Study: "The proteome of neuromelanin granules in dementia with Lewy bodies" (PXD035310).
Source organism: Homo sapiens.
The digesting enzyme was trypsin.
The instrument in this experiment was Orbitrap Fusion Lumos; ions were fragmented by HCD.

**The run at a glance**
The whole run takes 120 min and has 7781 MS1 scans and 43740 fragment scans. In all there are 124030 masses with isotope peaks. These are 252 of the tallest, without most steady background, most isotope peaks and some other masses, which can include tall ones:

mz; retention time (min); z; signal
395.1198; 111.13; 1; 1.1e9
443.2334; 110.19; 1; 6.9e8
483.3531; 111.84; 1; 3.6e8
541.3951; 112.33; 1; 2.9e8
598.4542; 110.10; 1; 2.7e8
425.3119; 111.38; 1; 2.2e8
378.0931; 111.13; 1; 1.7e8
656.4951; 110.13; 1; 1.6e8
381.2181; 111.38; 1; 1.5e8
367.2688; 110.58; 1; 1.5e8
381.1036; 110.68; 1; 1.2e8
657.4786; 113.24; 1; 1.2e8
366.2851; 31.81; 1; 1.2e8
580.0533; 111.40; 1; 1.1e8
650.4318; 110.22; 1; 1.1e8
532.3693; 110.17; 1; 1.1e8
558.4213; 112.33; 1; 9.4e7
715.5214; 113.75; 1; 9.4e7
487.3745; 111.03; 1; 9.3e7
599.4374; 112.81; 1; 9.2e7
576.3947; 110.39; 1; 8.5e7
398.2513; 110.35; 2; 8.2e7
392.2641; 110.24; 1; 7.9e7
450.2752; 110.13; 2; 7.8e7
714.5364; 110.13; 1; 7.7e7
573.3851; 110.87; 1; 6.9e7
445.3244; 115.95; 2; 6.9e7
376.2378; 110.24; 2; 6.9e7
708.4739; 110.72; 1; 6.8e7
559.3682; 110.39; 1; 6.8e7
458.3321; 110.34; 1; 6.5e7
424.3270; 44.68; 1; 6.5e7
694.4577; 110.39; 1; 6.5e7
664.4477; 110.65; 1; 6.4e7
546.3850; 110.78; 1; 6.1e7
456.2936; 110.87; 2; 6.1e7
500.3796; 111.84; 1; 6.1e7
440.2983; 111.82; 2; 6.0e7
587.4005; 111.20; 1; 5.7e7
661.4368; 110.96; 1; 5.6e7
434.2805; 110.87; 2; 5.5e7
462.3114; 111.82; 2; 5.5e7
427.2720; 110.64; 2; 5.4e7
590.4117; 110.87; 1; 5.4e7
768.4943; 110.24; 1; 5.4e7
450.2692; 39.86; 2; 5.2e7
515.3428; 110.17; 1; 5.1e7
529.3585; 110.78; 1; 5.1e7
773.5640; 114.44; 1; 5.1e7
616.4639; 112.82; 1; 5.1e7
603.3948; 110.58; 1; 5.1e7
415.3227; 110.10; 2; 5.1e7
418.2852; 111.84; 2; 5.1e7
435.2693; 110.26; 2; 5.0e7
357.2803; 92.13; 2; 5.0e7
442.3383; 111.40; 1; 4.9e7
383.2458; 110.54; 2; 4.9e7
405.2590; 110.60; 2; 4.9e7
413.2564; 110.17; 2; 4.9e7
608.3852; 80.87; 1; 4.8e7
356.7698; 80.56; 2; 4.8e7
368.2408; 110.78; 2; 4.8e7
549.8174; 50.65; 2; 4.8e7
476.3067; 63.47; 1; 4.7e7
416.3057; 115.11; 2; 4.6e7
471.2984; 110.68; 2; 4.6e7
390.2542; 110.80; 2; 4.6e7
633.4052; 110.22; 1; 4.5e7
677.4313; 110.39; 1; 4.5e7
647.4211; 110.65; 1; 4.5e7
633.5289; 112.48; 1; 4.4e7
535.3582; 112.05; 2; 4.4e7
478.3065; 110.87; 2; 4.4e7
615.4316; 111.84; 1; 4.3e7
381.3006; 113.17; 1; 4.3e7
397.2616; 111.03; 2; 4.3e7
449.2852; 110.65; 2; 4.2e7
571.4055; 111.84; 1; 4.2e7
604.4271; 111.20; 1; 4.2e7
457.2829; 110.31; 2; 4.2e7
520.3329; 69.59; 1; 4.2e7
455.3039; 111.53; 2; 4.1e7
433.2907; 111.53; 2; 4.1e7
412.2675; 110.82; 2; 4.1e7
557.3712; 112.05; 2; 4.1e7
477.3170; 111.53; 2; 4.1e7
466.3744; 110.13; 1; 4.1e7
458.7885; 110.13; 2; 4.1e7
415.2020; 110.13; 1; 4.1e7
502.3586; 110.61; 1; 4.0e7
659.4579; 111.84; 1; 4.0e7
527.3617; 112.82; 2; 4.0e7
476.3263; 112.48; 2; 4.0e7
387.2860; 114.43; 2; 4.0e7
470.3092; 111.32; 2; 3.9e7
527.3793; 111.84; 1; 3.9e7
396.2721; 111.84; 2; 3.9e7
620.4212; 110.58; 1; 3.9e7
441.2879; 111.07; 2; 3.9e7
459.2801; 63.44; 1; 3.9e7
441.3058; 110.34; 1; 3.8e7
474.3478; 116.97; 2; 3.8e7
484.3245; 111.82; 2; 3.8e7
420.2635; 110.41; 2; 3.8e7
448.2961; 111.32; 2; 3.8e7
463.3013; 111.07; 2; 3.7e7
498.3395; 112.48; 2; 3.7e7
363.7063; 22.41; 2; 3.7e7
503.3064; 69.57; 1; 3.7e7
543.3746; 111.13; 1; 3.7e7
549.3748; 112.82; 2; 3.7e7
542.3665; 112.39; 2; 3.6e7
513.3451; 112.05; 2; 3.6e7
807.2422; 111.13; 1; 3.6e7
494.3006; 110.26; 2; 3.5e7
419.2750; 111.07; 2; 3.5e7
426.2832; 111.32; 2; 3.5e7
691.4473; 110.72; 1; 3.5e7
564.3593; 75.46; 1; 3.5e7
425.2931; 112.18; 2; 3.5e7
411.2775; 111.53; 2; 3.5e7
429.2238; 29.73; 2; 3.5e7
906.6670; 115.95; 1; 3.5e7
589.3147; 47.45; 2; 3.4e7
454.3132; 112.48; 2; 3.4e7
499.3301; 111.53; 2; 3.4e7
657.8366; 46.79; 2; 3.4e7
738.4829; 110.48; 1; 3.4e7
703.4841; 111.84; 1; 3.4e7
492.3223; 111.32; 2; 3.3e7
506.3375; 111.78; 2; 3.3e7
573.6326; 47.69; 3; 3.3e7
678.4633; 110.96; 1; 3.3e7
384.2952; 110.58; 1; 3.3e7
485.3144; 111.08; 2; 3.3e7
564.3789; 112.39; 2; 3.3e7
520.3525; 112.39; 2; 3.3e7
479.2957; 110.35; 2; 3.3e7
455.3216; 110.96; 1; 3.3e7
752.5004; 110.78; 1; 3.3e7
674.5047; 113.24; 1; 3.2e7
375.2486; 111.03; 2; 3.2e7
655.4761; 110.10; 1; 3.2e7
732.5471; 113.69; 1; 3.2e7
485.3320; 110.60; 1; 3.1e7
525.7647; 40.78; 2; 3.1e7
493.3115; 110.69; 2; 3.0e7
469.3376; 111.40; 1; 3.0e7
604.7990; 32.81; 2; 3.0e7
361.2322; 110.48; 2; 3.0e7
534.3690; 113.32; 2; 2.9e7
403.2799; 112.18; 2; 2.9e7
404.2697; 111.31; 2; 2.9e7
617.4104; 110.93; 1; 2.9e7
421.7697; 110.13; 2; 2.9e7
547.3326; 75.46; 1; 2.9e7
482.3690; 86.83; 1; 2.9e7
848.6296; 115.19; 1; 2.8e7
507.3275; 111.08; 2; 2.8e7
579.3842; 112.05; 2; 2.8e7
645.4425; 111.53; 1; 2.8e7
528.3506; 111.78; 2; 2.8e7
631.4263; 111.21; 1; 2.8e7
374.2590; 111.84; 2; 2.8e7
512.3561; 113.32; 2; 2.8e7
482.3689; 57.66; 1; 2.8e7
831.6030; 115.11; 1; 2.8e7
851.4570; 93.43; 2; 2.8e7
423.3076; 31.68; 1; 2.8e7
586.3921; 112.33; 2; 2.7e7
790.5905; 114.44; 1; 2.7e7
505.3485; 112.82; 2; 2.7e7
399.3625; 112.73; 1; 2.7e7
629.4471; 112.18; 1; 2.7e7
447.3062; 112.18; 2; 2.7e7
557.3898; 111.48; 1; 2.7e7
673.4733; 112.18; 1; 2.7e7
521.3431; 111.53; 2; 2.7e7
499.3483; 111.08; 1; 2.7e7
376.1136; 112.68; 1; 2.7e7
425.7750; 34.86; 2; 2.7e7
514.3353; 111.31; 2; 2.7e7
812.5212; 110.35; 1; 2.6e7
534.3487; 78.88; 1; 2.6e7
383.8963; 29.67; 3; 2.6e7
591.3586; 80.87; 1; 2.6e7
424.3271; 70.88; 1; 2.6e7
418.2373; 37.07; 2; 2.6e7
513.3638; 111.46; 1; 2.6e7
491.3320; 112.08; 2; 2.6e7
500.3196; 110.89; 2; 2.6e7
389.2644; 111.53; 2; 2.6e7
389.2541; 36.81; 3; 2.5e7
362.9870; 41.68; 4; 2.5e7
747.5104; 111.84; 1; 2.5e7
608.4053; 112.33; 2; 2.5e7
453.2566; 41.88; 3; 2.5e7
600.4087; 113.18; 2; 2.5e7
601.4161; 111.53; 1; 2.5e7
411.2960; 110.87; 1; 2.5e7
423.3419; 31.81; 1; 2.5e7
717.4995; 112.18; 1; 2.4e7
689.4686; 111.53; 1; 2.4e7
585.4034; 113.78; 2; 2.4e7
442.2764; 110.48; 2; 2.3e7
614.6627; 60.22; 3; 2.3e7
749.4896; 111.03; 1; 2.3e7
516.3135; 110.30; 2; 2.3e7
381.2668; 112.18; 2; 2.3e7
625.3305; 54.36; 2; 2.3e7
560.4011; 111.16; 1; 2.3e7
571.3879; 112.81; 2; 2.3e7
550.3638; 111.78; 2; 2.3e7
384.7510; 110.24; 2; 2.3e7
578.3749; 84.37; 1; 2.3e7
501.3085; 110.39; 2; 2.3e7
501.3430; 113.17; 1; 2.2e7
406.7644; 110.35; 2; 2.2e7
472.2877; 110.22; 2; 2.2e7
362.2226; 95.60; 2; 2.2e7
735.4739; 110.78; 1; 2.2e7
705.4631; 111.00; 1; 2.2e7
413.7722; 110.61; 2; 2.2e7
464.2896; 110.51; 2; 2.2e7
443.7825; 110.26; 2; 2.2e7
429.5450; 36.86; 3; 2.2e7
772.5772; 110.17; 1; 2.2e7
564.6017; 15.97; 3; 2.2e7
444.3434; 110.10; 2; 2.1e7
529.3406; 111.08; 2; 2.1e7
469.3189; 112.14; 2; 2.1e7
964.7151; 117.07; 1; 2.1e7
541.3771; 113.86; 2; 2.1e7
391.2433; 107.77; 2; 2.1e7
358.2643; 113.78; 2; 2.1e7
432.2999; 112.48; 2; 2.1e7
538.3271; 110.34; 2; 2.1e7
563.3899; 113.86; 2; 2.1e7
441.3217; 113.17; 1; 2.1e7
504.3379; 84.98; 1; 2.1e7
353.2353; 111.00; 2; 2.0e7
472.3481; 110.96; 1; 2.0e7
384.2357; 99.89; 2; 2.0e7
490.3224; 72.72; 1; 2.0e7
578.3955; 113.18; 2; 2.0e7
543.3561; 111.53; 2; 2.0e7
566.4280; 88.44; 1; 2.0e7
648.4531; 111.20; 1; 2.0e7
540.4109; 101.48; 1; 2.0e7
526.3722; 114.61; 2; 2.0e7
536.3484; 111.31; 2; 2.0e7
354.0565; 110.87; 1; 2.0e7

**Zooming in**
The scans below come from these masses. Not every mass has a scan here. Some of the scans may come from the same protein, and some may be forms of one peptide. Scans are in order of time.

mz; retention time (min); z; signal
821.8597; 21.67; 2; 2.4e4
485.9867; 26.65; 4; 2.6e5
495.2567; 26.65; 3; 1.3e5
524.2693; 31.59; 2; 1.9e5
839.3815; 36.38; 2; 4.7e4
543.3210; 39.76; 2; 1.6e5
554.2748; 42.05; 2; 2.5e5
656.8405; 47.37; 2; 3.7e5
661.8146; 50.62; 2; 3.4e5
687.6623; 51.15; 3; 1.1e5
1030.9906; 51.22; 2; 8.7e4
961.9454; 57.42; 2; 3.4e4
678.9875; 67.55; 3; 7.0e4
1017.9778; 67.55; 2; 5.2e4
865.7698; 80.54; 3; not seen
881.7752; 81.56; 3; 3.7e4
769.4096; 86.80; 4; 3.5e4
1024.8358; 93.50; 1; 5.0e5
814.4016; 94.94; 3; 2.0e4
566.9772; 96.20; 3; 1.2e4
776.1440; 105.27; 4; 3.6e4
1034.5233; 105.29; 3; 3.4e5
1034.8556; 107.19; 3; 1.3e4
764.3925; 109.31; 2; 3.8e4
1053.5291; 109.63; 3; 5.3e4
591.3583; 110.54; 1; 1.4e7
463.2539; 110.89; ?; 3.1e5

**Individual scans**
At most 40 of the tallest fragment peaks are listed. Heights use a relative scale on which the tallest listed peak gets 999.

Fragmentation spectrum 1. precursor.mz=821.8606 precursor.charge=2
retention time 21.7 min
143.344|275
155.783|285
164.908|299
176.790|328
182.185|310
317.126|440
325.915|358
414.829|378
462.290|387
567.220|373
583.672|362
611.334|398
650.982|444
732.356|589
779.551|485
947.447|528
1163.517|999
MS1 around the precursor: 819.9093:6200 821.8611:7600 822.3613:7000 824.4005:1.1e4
Assigned peaks:
1163.52 → y11
732.36 → y7
947.45 → y9
317.13 → b3
567.22 → b5
What it could be: {"GVC[Carbamidomethyl]YSESQSSASQPR": 0.90}

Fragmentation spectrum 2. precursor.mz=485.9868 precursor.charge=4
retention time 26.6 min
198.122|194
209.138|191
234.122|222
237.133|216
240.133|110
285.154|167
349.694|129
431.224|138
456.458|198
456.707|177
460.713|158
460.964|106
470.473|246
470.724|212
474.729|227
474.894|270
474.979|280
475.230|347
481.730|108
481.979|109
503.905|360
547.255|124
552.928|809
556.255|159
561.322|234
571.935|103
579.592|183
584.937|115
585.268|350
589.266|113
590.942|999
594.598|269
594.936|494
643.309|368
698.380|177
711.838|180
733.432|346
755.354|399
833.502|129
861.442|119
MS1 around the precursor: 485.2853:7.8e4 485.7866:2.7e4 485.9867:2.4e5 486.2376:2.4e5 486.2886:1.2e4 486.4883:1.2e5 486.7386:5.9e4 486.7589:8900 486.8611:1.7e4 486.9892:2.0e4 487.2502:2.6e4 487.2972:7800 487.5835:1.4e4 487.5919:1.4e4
Assigned peaks:
590.94 → y15 3+
552.93 → y14 3+
755.35 → y13 2+
643.31 → y11 2+
503.91 → y13 3+
475.23 → y12 3+ isotope
474.89 → y12 3+
561.32 → y5
237.13 → y4-NH3 2+
711.84 → y12 2+
698.38 → y6
285.15 → b2
431.22 → y7 2+
349.69 → y6 2+
861.44 → y7
481.98 → parent-NH3 4+ isotope
481.73 → parent-NH3 4+
What it could be: {"[Carbamidomethyl]-LNFSHGTHEYHAETIK": 0.75, "anything else": 0.25}

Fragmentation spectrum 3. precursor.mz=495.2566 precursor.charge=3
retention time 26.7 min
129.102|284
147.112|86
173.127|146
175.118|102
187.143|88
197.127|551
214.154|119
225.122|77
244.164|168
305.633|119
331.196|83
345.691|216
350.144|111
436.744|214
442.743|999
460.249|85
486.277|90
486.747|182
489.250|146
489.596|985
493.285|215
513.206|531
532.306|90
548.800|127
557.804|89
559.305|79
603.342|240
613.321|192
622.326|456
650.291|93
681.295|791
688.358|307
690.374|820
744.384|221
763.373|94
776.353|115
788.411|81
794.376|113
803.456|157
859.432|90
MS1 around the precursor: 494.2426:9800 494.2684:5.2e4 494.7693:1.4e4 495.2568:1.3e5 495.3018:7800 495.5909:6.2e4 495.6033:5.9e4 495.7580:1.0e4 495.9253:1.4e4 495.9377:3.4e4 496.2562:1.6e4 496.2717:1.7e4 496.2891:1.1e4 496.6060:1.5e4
Assigned peaks:
690.37 → y6
681.30 → b6
513.21 → b4
129.10 → y1-H2O
603.34 → y5
345.69 → y6 2+
803.46 → y7
489.25 → parent-H2O 3+
305.63 → b5 2+
794.38 → b7
350.14 → b3
486.28 → y9 2+
532.31 → y4
147.11 → y1
What it could be: {"[Formyl]-PHSYPALSAEQKK": 0.90}

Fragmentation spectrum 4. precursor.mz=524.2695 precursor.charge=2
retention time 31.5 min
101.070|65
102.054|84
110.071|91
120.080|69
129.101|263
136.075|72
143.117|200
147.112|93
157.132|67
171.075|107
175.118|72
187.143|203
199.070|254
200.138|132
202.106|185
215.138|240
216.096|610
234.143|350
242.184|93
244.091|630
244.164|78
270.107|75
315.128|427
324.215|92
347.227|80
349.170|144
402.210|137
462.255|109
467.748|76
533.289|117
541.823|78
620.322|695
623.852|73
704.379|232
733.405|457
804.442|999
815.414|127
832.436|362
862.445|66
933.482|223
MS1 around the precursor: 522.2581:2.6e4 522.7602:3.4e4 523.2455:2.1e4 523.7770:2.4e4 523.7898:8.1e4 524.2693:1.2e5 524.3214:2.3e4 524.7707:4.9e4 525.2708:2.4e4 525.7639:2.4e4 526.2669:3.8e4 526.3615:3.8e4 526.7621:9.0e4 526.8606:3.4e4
Assigned peaks:
804.44 → y8
620.32 → y6
244.09 → b2
216.10 → a2
733.41 → y7
315.13 → b3
234.14 → y2
129.10 → y1-H2O
933.48 → y9
349.17 → y3
533.29 → y5
462.26 → y4
147.11 → y1
102.05 → imm(E)
What it could be: {"[Carbamidomethyl]-GEALSALDSK": 0.80, "anything else": 0.20}

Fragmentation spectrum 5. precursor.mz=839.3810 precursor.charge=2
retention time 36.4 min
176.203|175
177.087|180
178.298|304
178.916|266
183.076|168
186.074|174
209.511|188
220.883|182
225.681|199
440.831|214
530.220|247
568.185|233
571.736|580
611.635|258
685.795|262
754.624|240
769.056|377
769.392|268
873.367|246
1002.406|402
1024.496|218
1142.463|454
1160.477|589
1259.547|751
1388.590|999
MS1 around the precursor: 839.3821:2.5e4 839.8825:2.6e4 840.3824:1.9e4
Assigned peaks:
1388.59 → b13
1259.55 → b12
1160.48 → b11
571.74 → b11-H2O 2+
1142.46 → b11-H2O
1002.41 → b9
685.80 → b13-H2O 2+
530.22 → b10 2+
873.37 → b8
177.09 → y2
What it could be: {"ANRADSEEEGTVELSA": 0.90}

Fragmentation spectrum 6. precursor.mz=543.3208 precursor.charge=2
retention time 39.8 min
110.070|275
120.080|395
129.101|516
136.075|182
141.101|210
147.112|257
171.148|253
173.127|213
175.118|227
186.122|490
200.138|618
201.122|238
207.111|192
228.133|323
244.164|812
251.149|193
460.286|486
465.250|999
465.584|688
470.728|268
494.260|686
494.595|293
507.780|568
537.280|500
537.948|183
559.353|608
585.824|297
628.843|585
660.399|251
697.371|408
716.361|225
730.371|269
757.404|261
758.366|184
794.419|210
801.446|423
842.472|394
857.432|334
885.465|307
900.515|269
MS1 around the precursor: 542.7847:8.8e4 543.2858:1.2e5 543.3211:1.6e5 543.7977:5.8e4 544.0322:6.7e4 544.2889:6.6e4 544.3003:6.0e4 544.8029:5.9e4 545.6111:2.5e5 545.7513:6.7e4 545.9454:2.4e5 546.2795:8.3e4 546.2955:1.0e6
Assigned peaks:
244.16 → y2
129.10 → y1-H2O
801.45 → y7
120.08 → imm(F)
842.47 → b7
900.52 → y8
147.11 → y1
What it could be: {"K[Carbamidomethyl]VEAPFIPK": 0.50, "[Carbamidomethyl]-KVEAPFIPK": 0.40}
Positional isomers that this scan does not fully resolve.

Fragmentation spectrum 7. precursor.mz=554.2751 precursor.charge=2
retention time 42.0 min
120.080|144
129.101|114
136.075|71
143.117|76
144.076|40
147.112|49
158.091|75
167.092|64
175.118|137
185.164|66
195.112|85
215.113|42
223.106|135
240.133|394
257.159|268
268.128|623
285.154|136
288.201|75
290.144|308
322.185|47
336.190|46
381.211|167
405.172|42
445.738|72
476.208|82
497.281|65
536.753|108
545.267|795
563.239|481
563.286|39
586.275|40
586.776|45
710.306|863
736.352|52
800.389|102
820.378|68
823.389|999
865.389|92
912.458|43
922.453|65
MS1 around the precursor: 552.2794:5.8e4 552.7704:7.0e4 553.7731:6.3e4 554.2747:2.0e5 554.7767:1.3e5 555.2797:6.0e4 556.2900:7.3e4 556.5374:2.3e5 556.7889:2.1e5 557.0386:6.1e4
Assigned peaks:
823.39 → y7
710.31 → y6
545.27 → parent-H2O 2+
268.13 → b2-NH3
563.24 → y5
290.14 → y2
257.16 → a2
381.21 → b3-NH3
120.08 → imm(F)
175.12 → y1
285.15 → b2
800.39 → b7-H2O
476.21 → y4
158.09 → a1
922.45 → y8
405.17 → y3
What it could be: {"[Carbamidomethyl]-QVLFSADDR": 0.65, "anything else": 0.35}

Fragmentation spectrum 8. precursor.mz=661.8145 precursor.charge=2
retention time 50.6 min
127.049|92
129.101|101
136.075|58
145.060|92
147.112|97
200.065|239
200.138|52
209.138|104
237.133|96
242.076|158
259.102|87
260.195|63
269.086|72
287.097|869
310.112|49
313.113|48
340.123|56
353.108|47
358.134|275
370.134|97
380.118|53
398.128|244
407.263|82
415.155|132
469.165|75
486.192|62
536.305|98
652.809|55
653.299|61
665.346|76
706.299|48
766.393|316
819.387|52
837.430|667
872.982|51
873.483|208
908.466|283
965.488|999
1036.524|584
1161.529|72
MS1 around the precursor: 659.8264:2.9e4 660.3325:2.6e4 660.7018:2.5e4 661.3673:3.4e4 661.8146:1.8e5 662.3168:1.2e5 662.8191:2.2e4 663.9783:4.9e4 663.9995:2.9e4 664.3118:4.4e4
Assigned peaks:
965.49 → y9
287.10 → b2
837.43 → y7
1036.52 → y10
766.39 → y6
908.47 → y8
358.13 → b3
398.13 → b4-NH3
415.16 → b4
129.10 → y1-H2O
536.31 → y4
147.11 → y1
145.06 → a1
259.10 → a2
407.26 → y3
665.35 → y5
469.17 → b5-NH3
269.09 → b2-H2O
260.20 → y2
486.19 → b5
653.30 → parent-NH3 2+
340.12 → b3-H2O
652.81 → parent-H2O 2+
What it could be: {"[Carbamidomethyl]-DNAGAATEEFIK": 0.45, "D[Carbamidomethyl]NAGAATEEFIK": 0.20, "anything else": 0.35}
Positional isomers that this scan does not fully resolve.

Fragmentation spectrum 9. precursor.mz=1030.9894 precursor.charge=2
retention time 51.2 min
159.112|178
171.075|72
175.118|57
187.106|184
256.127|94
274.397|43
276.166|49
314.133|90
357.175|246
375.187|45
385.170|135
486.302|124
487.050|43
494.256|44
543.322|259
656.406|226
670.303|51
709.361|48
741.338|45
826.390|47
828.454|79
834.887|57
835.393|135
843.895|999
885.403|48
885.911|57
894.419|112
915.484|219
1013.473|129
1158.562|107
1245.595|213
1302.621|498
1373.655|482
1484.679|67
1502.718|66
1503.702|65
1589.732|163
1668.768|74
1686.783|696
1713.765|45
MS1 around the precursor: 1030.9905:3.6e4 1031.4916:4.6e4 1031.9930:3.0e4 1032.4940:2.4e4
Assigned peaks:
843.90 → y17 2+
1686.78 → y17
1302.62 → y13
1373.66 → y14
543.32 → y5
357.18 → b4-H2O
656.41 → y6
915.48 → y9
1245.60 → y12
187.11 → b2
159.11 → a2
1589.73 → y16
385.17 → int PSEA
486.30 → y4
894.42 → y18 2+
1158.56 → y11
256.13 → b3-H2O
314.13 → int PSE
828.45 → y8
1668.77 → y17-H2O
1484.68 → y15-H2O
834.89 → y17-H2O 2+
885.91 → y18-NH3 2+
175.12 → y1
670.30 → b7-H2O
276.17 → y2
741.34 → b8-H2O
375.19 → b4
What it could be: {"SVSTPSEAGSQDSGDLGPLTR": 0.99}

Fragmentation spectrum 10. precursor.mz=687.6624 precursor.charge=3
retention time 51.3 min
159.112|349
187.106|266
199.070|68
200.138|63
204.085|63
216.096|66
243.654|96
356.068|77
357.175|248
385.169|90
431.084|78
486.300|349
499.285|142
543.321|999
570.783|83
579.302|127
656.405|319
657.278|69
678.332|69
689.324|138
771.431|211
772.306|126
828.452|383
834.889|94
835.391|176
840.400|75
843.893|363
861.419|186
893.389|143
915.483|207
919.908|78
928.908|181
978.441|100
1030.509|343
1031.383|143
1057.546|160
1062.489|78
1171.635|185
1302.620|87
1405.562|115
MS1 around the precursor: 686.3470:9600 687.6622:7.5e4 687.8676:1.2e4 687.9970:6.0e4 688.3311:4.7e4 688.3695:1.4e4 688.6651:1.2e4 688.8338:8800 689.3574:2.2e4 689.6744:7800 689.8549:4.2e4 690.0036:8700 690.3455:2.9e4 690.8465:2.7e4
The same neutral mass as scan 9, at another charge and at about the same time. Recurring here: scan 9's b2, y4, y5, y6, y8, y9, y13 and y17 2+.
Assigned peaks:
543.32 → y5
828.45 → y8
843.89 → y17 2+
159.11 → a2
486.30 → y4
1030.51 → y10
656.41 → y6
187.11 → b2
357.18 → b4-H2O
771.43 → y7
915.48 → y9
835.39 → y17-H2O 2+ isotope
1405.56 → b15
243.65 → y4 2+
834.89 → y17-H2O 2+
385.17 → int PSEA
1302.62 → y13
570.78 → y11-H2O 2+
678.33 → y14-H2O 2+
216.10 → int SQ
What it could be: {"SVSTPSEAGSQDSGDLGPLTR": 0.99}

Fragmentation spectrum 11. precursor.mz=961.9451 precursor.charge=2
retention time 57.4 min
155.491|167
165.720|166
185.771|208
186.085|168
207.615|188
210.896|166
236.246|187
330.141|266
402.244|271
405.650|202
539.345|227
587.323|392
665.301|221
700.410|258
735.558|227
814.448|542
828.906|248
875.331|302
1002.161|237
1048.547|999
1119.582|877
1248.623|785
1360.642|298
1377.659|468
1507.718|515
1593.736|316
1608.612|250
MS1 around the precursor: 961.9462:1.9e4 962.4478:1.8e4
Assigned peaks:
1048.55 → y9
1119.58 → y10
1248.62 → y11
814.45 → y7
1377.66 → y12
587.32 → y5
1593.74 → y14
875.33 → b9
1360.64 → y12-NH3
402.24 → y3
330.14 → b4
700.41 → y6
186.09 → int GQ
What it could be: {"SGGQSEEEASFNLNAINR": 0.99}

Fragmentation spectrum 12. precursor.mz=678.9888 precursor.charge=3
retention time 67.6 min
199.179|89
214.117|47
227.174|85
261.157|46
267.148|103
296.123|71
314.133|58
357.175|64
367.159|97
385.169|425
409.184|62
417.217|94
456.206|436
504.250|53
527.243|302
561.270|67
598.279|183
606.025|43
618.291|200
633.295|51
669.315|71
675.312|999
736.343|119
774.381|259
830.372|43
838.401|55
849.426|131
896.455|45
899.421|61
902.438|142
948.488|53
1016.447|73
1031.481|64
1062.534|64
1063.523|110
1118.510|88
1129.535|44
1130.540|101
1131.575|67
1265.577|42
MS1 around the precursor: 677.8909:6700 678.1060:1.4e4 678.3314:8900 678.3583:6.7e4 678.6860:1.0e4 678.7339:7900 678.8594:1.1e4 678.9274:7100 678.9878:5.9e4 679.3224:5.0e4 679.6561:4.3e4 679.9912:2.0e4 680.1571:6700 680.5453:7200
Assigned peaks:
675.31 → y9
456.21 → b5
385.17 → b4
527.24 → b6
774.38 → y10
618.29 → y8
598.28 → b7
902.44 → y11
367.16 → b4-H2O
417.22 → y5
1118.51 → y13
669.32 → b8
296.12 → b3-H2O
561.27 → y7
1031.48 → y12
357.18 → a4
899.42 → b10-H2O
314.13 → b3
504.25 → y6
633.30 → y14 2+
214.12 → int AAA
1265.58 → y14
What it could be: {"[Gln->pyro-Glu]-QTTAAAAATFSEQVGGGSGGAGR": 0.99}

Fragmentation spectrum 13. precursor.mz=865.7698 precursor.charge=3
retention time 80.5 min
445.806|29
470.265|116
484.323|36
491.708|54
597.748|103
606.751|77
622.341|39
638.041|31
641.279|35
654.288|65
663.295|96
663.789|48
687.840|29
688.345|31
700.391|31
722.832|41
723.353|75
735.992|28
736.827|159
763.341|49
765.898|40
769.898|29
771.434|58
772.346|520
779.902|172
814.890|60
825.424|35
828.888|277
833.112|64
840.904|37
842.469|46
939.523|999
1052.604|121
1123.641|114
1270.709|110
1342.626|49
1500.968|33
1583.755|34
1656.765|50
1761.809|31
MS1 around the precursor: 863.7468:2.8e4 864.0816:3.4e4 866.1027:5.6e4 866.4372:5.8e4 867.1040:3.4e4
Assigned peaks: -
What it could be: none found

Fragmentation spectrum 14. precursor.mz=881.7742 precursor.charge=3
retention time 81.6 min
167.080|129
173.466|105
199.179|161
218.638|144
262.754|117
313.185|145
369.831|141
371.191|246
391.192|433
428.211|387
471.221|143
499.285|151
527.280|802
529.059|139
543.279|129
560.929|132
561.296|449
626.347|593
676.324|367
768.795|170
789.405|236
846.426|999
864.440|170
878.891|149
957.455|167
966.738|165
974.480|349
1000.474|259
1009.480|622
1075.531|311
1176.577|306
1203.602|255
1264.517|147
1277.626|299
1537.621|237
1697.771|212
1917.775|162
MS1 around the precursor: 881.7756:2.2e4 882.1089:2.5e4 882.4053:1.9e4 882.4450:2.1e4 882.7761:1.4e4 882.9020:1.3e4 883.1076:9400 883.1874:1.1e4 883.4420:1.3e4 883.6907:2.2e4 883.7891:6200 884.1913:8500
Assigned peaks:
846.43 → y8
527.28 → b5
1009.48 → y20 2+
626.35 → b6
561.30 → y5
391.19 → y3
428.21 → b4
676.32 → y6
974.48 → y9
1075.53 → y10
1176.58 → y11
1277.63 → y12
1000.47 → y20-H2O 2+
371.19 → b3
789.41 → y7
957.46 → y9-NH3
499.29 → a5
313.19 → int K[Formyl]GV
What it could be: {"VDK[Formyl]GVVPLAGTDGETTTQGLDGLSER": 0.70, "[Formyl]-VDKGVVPLAGTDGETTTQGLDGLSER": 0.20}
Positional isomers that this scan does not fully resolve.

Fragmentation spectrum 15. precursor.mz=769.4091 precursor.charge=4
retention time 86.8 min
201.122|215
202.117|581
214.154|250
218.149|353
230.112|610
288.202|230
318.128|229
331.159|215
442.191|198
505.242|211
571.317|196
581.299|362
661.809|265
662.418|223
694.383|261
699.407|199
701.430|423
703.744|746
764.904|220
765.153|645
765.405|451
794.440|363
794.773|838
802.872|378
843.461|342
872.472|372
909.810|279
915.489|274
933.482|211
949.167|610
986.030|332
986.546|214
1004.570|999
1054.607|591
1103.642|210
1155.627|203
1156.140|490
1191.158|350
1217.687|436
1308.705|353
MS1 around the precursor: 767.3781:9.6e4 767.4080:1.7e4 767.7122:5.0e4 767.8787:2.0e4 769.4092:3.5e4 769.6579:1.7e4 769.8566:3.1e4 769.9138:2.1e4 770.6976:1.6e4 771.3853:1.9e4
Assigned peaks:
794.77 → y22 3+ isotope
765.15 → parent-NH3 4+
230.11 → b2
949.17 → y26 3+
1054.61 → y19 2+
202.12 → a2
765.41 → parent-NH3 4+ isotope
872.47 → y24 3+
794.44 → y22 3+
1191.16 → y22 2+
843.46 → y23 3+
915.49 → y8
288.20 → y2
318.13 → int TES
764.90 → parent-H2O 4+
331.16 → b3
1155.63 → y21 2+
699.41 → y6
442.19 → b4-H2O
571.32 → y5
What it could be: {"[Carbamidomethyl]-TATESFASDPILYRPVAVALDTKGPEIR": 0.40, "anything else": 0.60}

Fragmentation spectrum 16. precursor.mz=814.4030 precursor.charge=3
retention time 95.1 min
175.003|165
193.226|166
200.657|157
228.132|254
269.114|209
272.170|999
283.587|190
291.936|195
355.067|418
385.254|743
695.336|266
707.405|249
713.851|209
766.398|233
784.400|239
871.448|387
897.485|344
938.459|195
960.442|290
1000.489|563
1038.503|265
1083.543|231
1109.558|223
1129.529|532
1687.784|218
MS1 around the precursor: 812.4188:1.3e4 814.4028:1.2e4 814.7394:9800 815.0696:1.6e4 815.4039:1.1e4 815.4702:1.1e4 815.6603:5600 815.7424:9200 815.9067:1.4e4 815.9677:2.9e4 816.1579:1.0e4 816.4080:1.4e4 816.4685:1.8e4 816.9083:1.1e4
Assigned peaks:
272.17 → y2
385.25 → y3
1000.49 → y8
1129.53 → y9
871.45 → y7
897.49 → b8
784.40 → b7
766.40 → b7-H2O
1083.54 → b10
What it could be: {"TPEELTILGETQEEEDEILPR": 0.90}

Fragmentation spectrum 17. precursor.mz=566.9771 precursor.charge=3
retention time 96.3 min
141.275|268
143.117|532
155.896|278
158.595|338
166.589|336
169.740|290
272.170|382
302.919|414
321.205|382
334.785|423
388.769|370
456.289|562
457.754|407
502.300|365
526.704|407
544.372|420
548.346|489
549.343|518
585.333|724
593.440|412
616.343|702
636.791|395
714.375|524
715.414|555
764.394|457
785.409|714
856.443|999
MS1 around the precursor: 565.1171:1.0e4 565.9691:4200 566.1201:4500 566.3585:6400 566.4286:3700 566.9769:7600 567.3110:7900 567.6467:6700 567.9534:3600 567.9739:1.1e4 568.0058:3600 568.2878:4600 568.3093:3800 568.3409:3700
Assigned peaks:
856.44 → y8
585.33 → y5
785.41 → y7
616.34 → b5
456.29 → y4
715.41 → b6
143.12 → a1
714.38 → y6
272.17 → y2
502.30 → b4
What it could be: {"[Carbamidomethyl]-LAFLNVQAAEEALPR": 0.70, "anything else": 0.30}

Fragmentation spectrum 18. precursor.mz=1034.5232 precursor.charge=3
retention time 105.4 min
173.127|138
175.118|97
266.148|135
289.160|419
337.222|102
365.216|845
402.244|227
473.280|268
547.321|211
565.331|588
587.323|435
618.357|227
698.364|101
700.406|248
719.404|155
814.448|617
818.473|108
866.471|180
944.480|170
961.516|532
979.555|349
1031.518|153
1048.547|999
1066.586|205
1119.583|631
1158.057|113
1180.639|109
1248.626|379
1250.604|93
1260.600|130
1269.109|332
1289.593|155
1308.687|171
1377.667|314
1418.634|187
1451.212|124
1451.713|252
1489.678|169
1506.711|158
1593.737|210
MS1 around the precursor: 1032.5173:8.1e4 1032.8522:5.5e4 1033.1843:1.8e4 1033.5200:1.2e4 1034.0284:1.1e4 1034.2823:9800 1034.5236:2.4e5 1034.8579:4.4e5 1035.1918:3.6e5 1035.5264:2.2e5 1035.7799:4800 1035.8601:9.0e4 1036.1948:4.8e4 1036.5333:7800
Compared with scan 11, the neutral mass is about 1178.67 Da heavier. The peaks in common include scan 11's y5, y6, y7, y9, y10, y11, y12 and y14.
Assigned peaks:
1048.55 → y9
365.22 → int VPPA
1119.58 → y10
814.45 → y7
565.33 → b6
961.52 → y8
587.32 → y5
289.16 → y2
1248.63 → y11
1269.11 → y24 2+
1377.67 → y12
473.28 → y4
1451.71 → y28 2+ isotope
700.41 → y6
402.24 → y3
547.32 → b6-H2O
1593.74 → y14
1066.59 → b11
944.48 → y8-NH3
1489.68 → y13-NH3
1506.71 → y13
719.40 → b8
1031.52 → y9-NH3
173.13 → a2
266.15 → int PPA
1260.60 → y24-NH3 2+
1451.21 → y28 2+
818.47 → b9
175.12 → y1
What it could be: {"TVPPAVPGVTFLSGGQSEEEASFNLNAINR": 0.99}

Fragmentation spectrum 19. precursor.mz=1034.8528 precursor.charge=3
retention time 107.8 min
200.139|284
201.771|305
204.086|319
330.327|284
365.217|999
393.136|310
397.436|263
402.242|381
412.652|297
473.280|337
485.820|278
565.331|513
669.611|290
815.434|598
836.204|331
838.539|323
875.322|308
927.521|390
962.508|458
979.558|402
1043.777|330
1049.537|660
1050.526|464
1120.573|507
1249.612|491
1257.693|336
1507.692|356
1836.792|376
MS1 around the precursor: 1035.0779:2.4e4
Against scan 18, this peptide measures about 0.99 Da heavier. The peaks in common include scan 18's b6, y3 and y4. Moved by the same mass: scan 18's y7 to 815.43, y8 to 962.51, y9 to 1049.54, y10 to 1120.57, y11 to 1249.61.
Assigned peaks:
365.22 → int VPPA
1049.54 → y9
815.43 → y7
565.33 → b6
1120.57 → y10
1249.61 → y11
962.51 → y8
402.24 → y3
1507.69 → y13
473.28 → y4
What it could be: {"TVPPAVPGVTFLSGGQSEEEASFN[Deamidated]LNAINR": 0.55, "TVPPAVPGVTFLSGGQSEEEASFNLN[Deamidated]AINR": 0.30}
Positional isomers that this scan does not fully resolve.

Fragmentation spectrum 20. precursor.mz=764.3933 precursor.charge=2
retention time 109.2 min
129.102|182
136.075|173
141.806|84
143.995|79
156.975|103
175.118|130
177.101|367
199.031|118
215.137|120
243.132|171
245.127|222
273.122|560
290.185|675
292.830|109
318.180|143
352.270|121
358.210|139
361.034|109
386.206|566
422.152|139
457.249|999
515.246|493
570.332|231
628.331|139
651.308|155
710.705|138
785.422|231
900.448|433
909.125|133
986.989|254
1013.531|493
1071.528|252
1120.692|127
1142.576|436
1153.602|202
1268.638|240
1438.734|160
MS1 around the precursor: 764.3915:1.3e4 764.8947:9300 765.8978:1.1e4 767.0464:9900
Assigned peaks:
457.25 → b4
386.21 → b3
1142.58 → y9
1071.53 → y8
245.13 → y2-NH3
136.08 → imm(Y)
358.21 → a3
175.12 → y1
What it could be: {"QKEAYLEFEKSR": 0.85, "anything else": 0.15}

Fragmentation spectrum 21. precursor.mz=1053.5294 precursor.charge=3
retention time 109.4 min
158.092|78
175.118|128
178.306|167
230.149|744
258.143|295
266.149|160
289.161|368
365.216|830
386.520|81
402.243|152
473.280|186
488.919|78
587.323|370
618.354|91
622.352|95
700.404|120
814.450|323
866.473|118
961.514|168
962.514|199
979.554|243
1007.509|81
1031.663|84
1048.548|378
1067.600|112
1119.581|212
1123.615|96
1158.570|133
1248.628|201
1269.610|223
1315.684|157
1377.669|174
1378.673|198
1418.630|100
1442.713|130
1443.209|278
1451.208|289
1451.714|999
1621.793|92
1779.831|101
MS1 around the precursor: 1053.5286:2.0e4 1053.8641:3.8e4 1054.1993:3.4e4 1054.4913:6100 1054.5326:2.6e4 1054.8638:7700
Assigned peaks:
365.22 → int VPPA
230.15 → a2
1048.55 → y9
587.32 → y5
289.16 → y2
814.45 → y7
258.14 → b2
1451.21 → y28 2+
1443.21 → y28-NH3 2+ isotope
1119.58 → y10
1248.63 → y11
962.51 → y8 isotope
1378.67 → y12 isotope
473.28 → y4
1377.67 → y12
961.51 → y8
266.15 → int PPA
402.24 → y3
1442.71 → y28-NH3 2+
175.12 → y1
700.40 → y6
1123.62 → b11
622.35 → b6
158.09 → y1-NH3
What it could be: {"[Carbamidomethyl]-TVPPAVPGVTFLSGGQSEEEASFNLNAINR": 0.45, "anything else": 0.55}

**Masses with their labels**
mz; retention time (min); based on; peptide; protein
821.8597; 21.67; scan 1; GVC[Carbamidomethyl]YSESQSSASQPR; CLCN6
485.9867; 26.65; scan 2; [Carbamidomethyl]-LNFSHGTHEYHAETIK (uncertain); PKM, if the peptide is right
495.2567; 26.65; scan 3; [Formyl]-PHSYPALSAEQKK; ALDOC
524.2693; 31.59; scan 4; [Carbamidomethyl]-GEALSALDSK (uncertain); SEC22B, if the peptide is right
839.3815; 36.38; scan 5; ANRADSEEEGTVELSA; DYNC1I1
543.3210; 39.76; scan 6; K[Carbamidomethyl]VEAPFIPK (site uncertain); PRKACB (or a close relative)
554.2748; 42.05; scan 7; [Carbamidomethyl]-QVLFSADDR (uncertain); ALDOC, if the peptide is right
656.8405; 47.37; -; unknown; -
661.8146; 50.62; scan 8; [Carbamidomethyl]-DNAGAATEEFIK (only a guess); ALDOC, if the peptide is right
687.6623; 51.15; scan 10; SVSTPSEAGSQDSGDLGPLTR; DYNC1I1
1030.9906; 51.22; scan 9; SVSTPSEAGSQDSGDLGPLTR; DYNC1I1
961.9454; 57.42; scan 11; SGGQSEEEASFNLNAINR; ALDOC
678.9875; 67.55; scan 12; [Gln->pyro-Glu]-QTTAAAAATFSEQVGGGSGGAGR; SYN1
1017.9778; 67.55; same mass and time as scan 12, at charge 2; [Gln->pyro-Glu]-QTTAAAAATFSEQVGGGSGGAGR; SYN1
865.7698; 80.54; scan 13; unknown; -
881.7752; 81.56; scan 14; VDK[Formyl]GVVPLAGTDGETTTQGLDGLSER (site uncertain); ALDOC
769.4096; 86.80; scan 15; [Carbamidomethyl]-TATESFASDPILYRPVAVALDTKGPEIR (only a guess); PKM, if the peptide is right
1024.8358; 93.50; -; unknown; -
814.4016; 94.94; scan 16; TPEELTILGETQEEEDEILPR; CLCN6
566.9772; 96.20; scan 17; [Carbamidomethyl]-LAFLNVQAAEEALPR (uncertain); GPD2, if the peptide is right
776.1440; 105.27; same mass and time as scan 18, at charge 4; TVPPAVPGVTFLSGGQSEEEASFNLNAINR; ALDOC
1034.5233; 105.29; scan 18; TVPPAVPGVTFLSGGQSEEEASFNLNAINR; ALDOC
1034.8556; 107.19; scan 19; TVPPAVPGVTFLSGGQSEEEASFN[Deamidated]LNAINR (site uncertain); ALDOC
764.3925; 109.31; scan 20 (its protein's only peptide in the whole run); QKEAYLEFEKSR; PSD (rests on one peptide)
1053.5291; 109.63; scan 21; [Carbamidomethyl]-TVPPAVPGVTFLSGGQSEEEASFNLNAINR (only a guess); ALDOC, if the peptide is right
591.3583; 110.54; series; likely an ethoxylated polymer, in a series with steps of C2H4O; -
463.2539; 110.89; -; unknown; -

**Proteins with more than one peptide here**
- Scans 1 and 16: 2 peptides of H(+)/Cl(-) exchange transporter 6 (CLCN6, P51797). These scans cover residues 25-45 and 757-771 of its 869 residues.
- Scans 3, 11, 14, 18 and 19: 4 peptides of Fructose-bisphosphate aldolase C (ALDOC, P09972). These scans cover residues 2-14, 109-134 and 260-289 of its 364 residues. Scans 7, 8 and 21 may belong here too.
- Scans 5, 9 and 10: 2 peptides of Cytoplasmic dynein 1 intermediate chain 1 (DYNC1I1, O14576). These scans cover residues 102-122 and 630-645 of its 645 residues.